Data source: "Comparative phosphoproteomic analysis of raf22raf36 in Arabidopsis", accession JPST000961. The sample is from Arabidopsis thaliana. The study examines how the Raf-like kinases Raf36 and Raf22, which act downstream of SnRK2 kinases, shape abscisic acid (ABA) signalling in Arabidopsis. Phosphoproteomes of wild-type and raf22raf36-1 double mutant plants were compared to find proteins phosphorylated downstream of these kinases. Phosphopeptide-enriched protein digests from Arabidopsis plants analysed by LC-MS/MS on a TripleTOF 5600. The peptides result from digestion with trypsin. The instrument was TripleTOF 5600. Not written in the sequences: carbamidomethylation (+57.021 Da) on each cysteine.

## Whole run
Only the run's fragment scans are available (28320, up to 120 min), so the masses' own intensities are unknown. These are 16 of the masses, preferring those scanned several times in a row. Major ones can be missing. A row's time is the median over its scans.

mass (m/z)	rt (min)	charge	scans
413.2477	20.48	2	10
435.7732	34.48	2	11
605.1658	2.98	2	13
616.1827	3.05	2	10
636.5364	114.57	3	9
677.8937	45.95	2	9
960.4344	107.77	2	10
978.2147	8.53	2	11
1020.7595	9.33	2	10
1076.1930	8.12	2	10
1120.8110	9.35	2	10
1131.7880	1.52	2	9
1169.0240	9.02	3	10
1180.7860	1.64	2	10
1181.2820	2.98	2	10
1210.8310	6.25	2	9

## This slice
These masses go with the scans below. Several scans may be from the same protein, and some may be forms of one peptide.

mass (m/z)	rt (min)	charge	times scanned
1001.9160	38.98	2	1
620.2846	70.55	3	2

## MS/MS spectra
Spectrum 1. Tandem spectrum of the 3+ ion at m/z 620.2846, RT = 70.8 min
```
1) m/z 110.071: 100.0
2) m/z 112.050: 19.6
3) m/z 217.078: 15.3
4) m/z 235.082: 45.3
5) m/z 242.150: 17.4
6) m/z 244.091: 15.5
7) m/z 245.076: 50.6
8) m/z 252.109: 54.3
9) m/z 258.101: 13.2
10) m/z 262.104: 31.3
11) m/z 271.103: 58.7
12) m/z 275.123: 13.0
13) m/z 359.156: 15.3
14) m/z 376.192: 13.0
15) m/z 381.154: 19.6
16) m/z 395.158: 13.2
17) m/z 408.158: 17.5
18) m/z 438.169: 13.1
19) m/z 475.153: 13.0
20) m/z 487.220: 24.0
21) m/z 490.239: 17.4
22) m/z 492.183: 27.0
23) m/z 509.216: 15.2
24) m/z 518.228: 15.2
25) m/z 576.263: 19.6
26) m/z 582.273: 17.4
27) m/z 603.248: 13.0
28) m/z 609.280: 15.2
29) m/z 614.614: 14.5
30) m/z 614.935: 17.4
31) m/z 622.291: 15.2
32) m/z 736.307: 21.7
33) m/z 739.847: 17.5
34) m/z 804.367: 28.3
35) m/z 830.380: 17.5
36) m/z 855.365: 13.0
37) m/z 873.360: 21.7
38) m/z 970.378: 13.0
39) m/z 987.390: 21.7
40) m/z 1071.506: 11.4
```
Suggested sequence: NHEGALHLNHAEQHHD
P(correct): 99%
From: Cysteine proteinase inhibitor 6 (CYS6, Q8H0X6)
Assigned peaks:
```
1) m/z 110.071: 100.0 "imm. H"
2) m/z 112.050: 19.6 "?"
3) m/z 217.078: 15.3 "?"
4) m/z 235.082: 45.3 "b2-NH3"
5) m/z 242.150: 17.4 "internal GAL"
6) m/z 244.091: 15.5 "?"
7) m/z 245.076: 50.6 "?"
8) m/z 252.109: 54.3 "b2"
9) m/z 258.101: 13.2 "?"
10) m/z 262.104: 31.3 "?"
11) m/z 271.103: 58.7 "y2"
12) m/z 275.123: 13.0 "internal HH"
13) m/z 359.156: 15.3 "?"
14) m/z 376.192: 13.0 "?"
15) m/z 381.154: 19.6 "b3"
16) m/z 395.158: 13.2 "?"
17) m/z 408.158: 17.5 "y3"
18) m/z 438.169: 13.1 "b4"
19) m/z 475.153: 13.0 "?"
20) m/z 487.220: 24.0 "?"
21) m/z 490.239: 17.4 "?"
22) m/z 492.183: 27.0 "b5-NH3"
23) m/z 509.216: 15.2 "b5"
24) m/z 518.228: 15.2 "?"
25) m/z 576.263: 19.6 "?"
26) m/z 582.273: 17.4 "?"
27) m/z 603.248: 13.0 "?"
28) m/z 609.280: 15.2 "?"
29) m/z 614.614: 14.5 "precursor-NH3+++"
30) m/z 614.935: 17.4 "?"
31) m/z 622.291: 15.2 "b6"
32) m/z 736.307: 21.7 "y6"
33) m/z 739.847: 17.5 "y13++"
34) m/z 804.367: 28.3 "y14++"
35) m/z 830.380: 17.5 "?"
36) m/z 855.365: 13.0 "y7-H2O"
37) m/z 873.360: 21.7 "y7"
38) m/z 970.378: 13.0 "y8-NH3"
39) m/z 987.390: 21.7 "y8"
40) m/z 1071.506: 11.4 "?"
```

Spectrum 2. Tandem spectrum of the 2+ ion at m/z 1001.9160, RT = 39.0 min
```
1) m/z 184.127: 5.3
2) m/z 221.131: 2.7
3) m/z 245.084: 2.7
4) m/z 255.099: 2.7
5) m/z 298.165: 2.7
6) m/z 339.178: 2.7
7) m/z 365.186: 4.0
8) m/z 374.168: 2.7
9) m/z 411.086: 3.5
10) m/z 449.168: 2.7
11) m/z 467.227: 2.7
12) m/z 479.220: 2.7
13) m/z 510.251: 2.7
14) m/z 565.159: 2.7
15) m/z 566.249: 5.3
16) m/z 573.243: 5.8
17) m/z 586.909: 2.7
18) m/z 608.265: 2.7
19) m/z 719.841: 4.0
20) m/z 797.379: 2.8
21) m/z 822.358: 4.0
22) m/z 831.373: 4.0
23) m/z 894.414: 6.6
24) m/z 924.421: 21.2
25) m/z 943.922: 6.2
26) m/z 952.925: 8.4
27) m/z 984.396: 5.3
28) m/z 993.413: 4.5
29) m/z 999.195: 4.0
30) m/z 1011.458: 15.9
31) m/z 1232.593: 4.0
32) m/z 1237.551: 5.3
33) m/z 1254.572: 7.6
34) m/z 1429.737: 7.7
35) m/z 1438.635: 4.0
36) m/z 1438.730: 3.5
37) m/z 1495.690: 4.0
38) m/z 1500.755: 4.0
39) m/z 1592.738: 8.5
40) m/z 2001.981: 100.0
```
Suggested sequence: ENS[Phospho]PGPSGSVSPFNSNAM[Oxidation]K
P(correct): 99%
From: KH domain-containing protein At3g08620 (At3g08620, Q8GYR4)
Assigned peaks:
```
1) m/z 184.127: 5.3 "?"
2) m/z 221.131: 2.7 "?"
3) m/z 245.084: 2.7 "?"
4) m/z 255.099: 2.7 "?"
5) m/z 298.165: 2.7 "?"
6) m/z 339.178: 2.7 "?"
7) m/z 365.186: 4.0 "y3"
8) m/z 374.168: 2.7 "?"
9) m/z 411.086: 3.5 "b3"
10) m/z 449.168: 2.7 "?"
11) m/z 467.227: 2.7 "?"
12) m/z 479.220: 2.7 "y4"
13) m/z 510.251: 2.7 "?"
14) m/z 565.159: 2.7 "b5"
15) m/z 566.249: 5.3 "y5"
16) m/z 573.243: 5.8 "?"
17) m/z 586.909: 2.7 "?"
18) m/z 608.265: 2.7 "?"
19) m/z 719.841: 4.0 "y14++"
20) m/z 797.379: 2.8 "?"
21) m/z 822.358: 4.0 "?"
22) m/z 831.373: 4.0 "y17-H3PO4++"
23) m/z 894.414: 6.6 "?"
24) m/z 924.421: 21.2 "y8"
25) m/z 943.922: 6.2 "?"
26) m/z 952.925: 8.4 "precursor-H3PO4++"
27) m/z 984.396: 5.3 "?"
28) m/z 993.413: 4.5 "precursor-NH3++"
29) m/z 999.195: 4.0 "?"
30) m/z 1011.458: 15.9 "y9"
31) m/z 1232.593: 4.0 "?"
32) m/z 1237.551: 5.3 "y12-NH3"
33) m/z 1254.572: 7.6 "y12"
34) m/z 1429.737: 7.7 "?"
35) m/z 1438.635: 4.0 "y14"
36) m/z 1438.730: 3.5 "?"
37) m/z 1495.690: 4.0 "y15"
38) m/z 1500.755: 4.0 "?"
39) m/z 1592.738: 8.5 "y16"
40) m/z 2001.981: 100.0 "?"
```

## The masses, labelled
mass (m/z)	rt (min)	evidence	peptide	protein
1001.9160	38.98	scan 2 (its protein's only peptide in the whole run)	ENS[Phospho]PGPSGSVSPFNSNAM[Oxidation]K	At3g08620 (rests on one peptide)
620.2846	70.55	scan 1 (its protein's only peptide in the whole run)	NHEGALHLNHAEQHHD	CYS6 (rests on one peptide)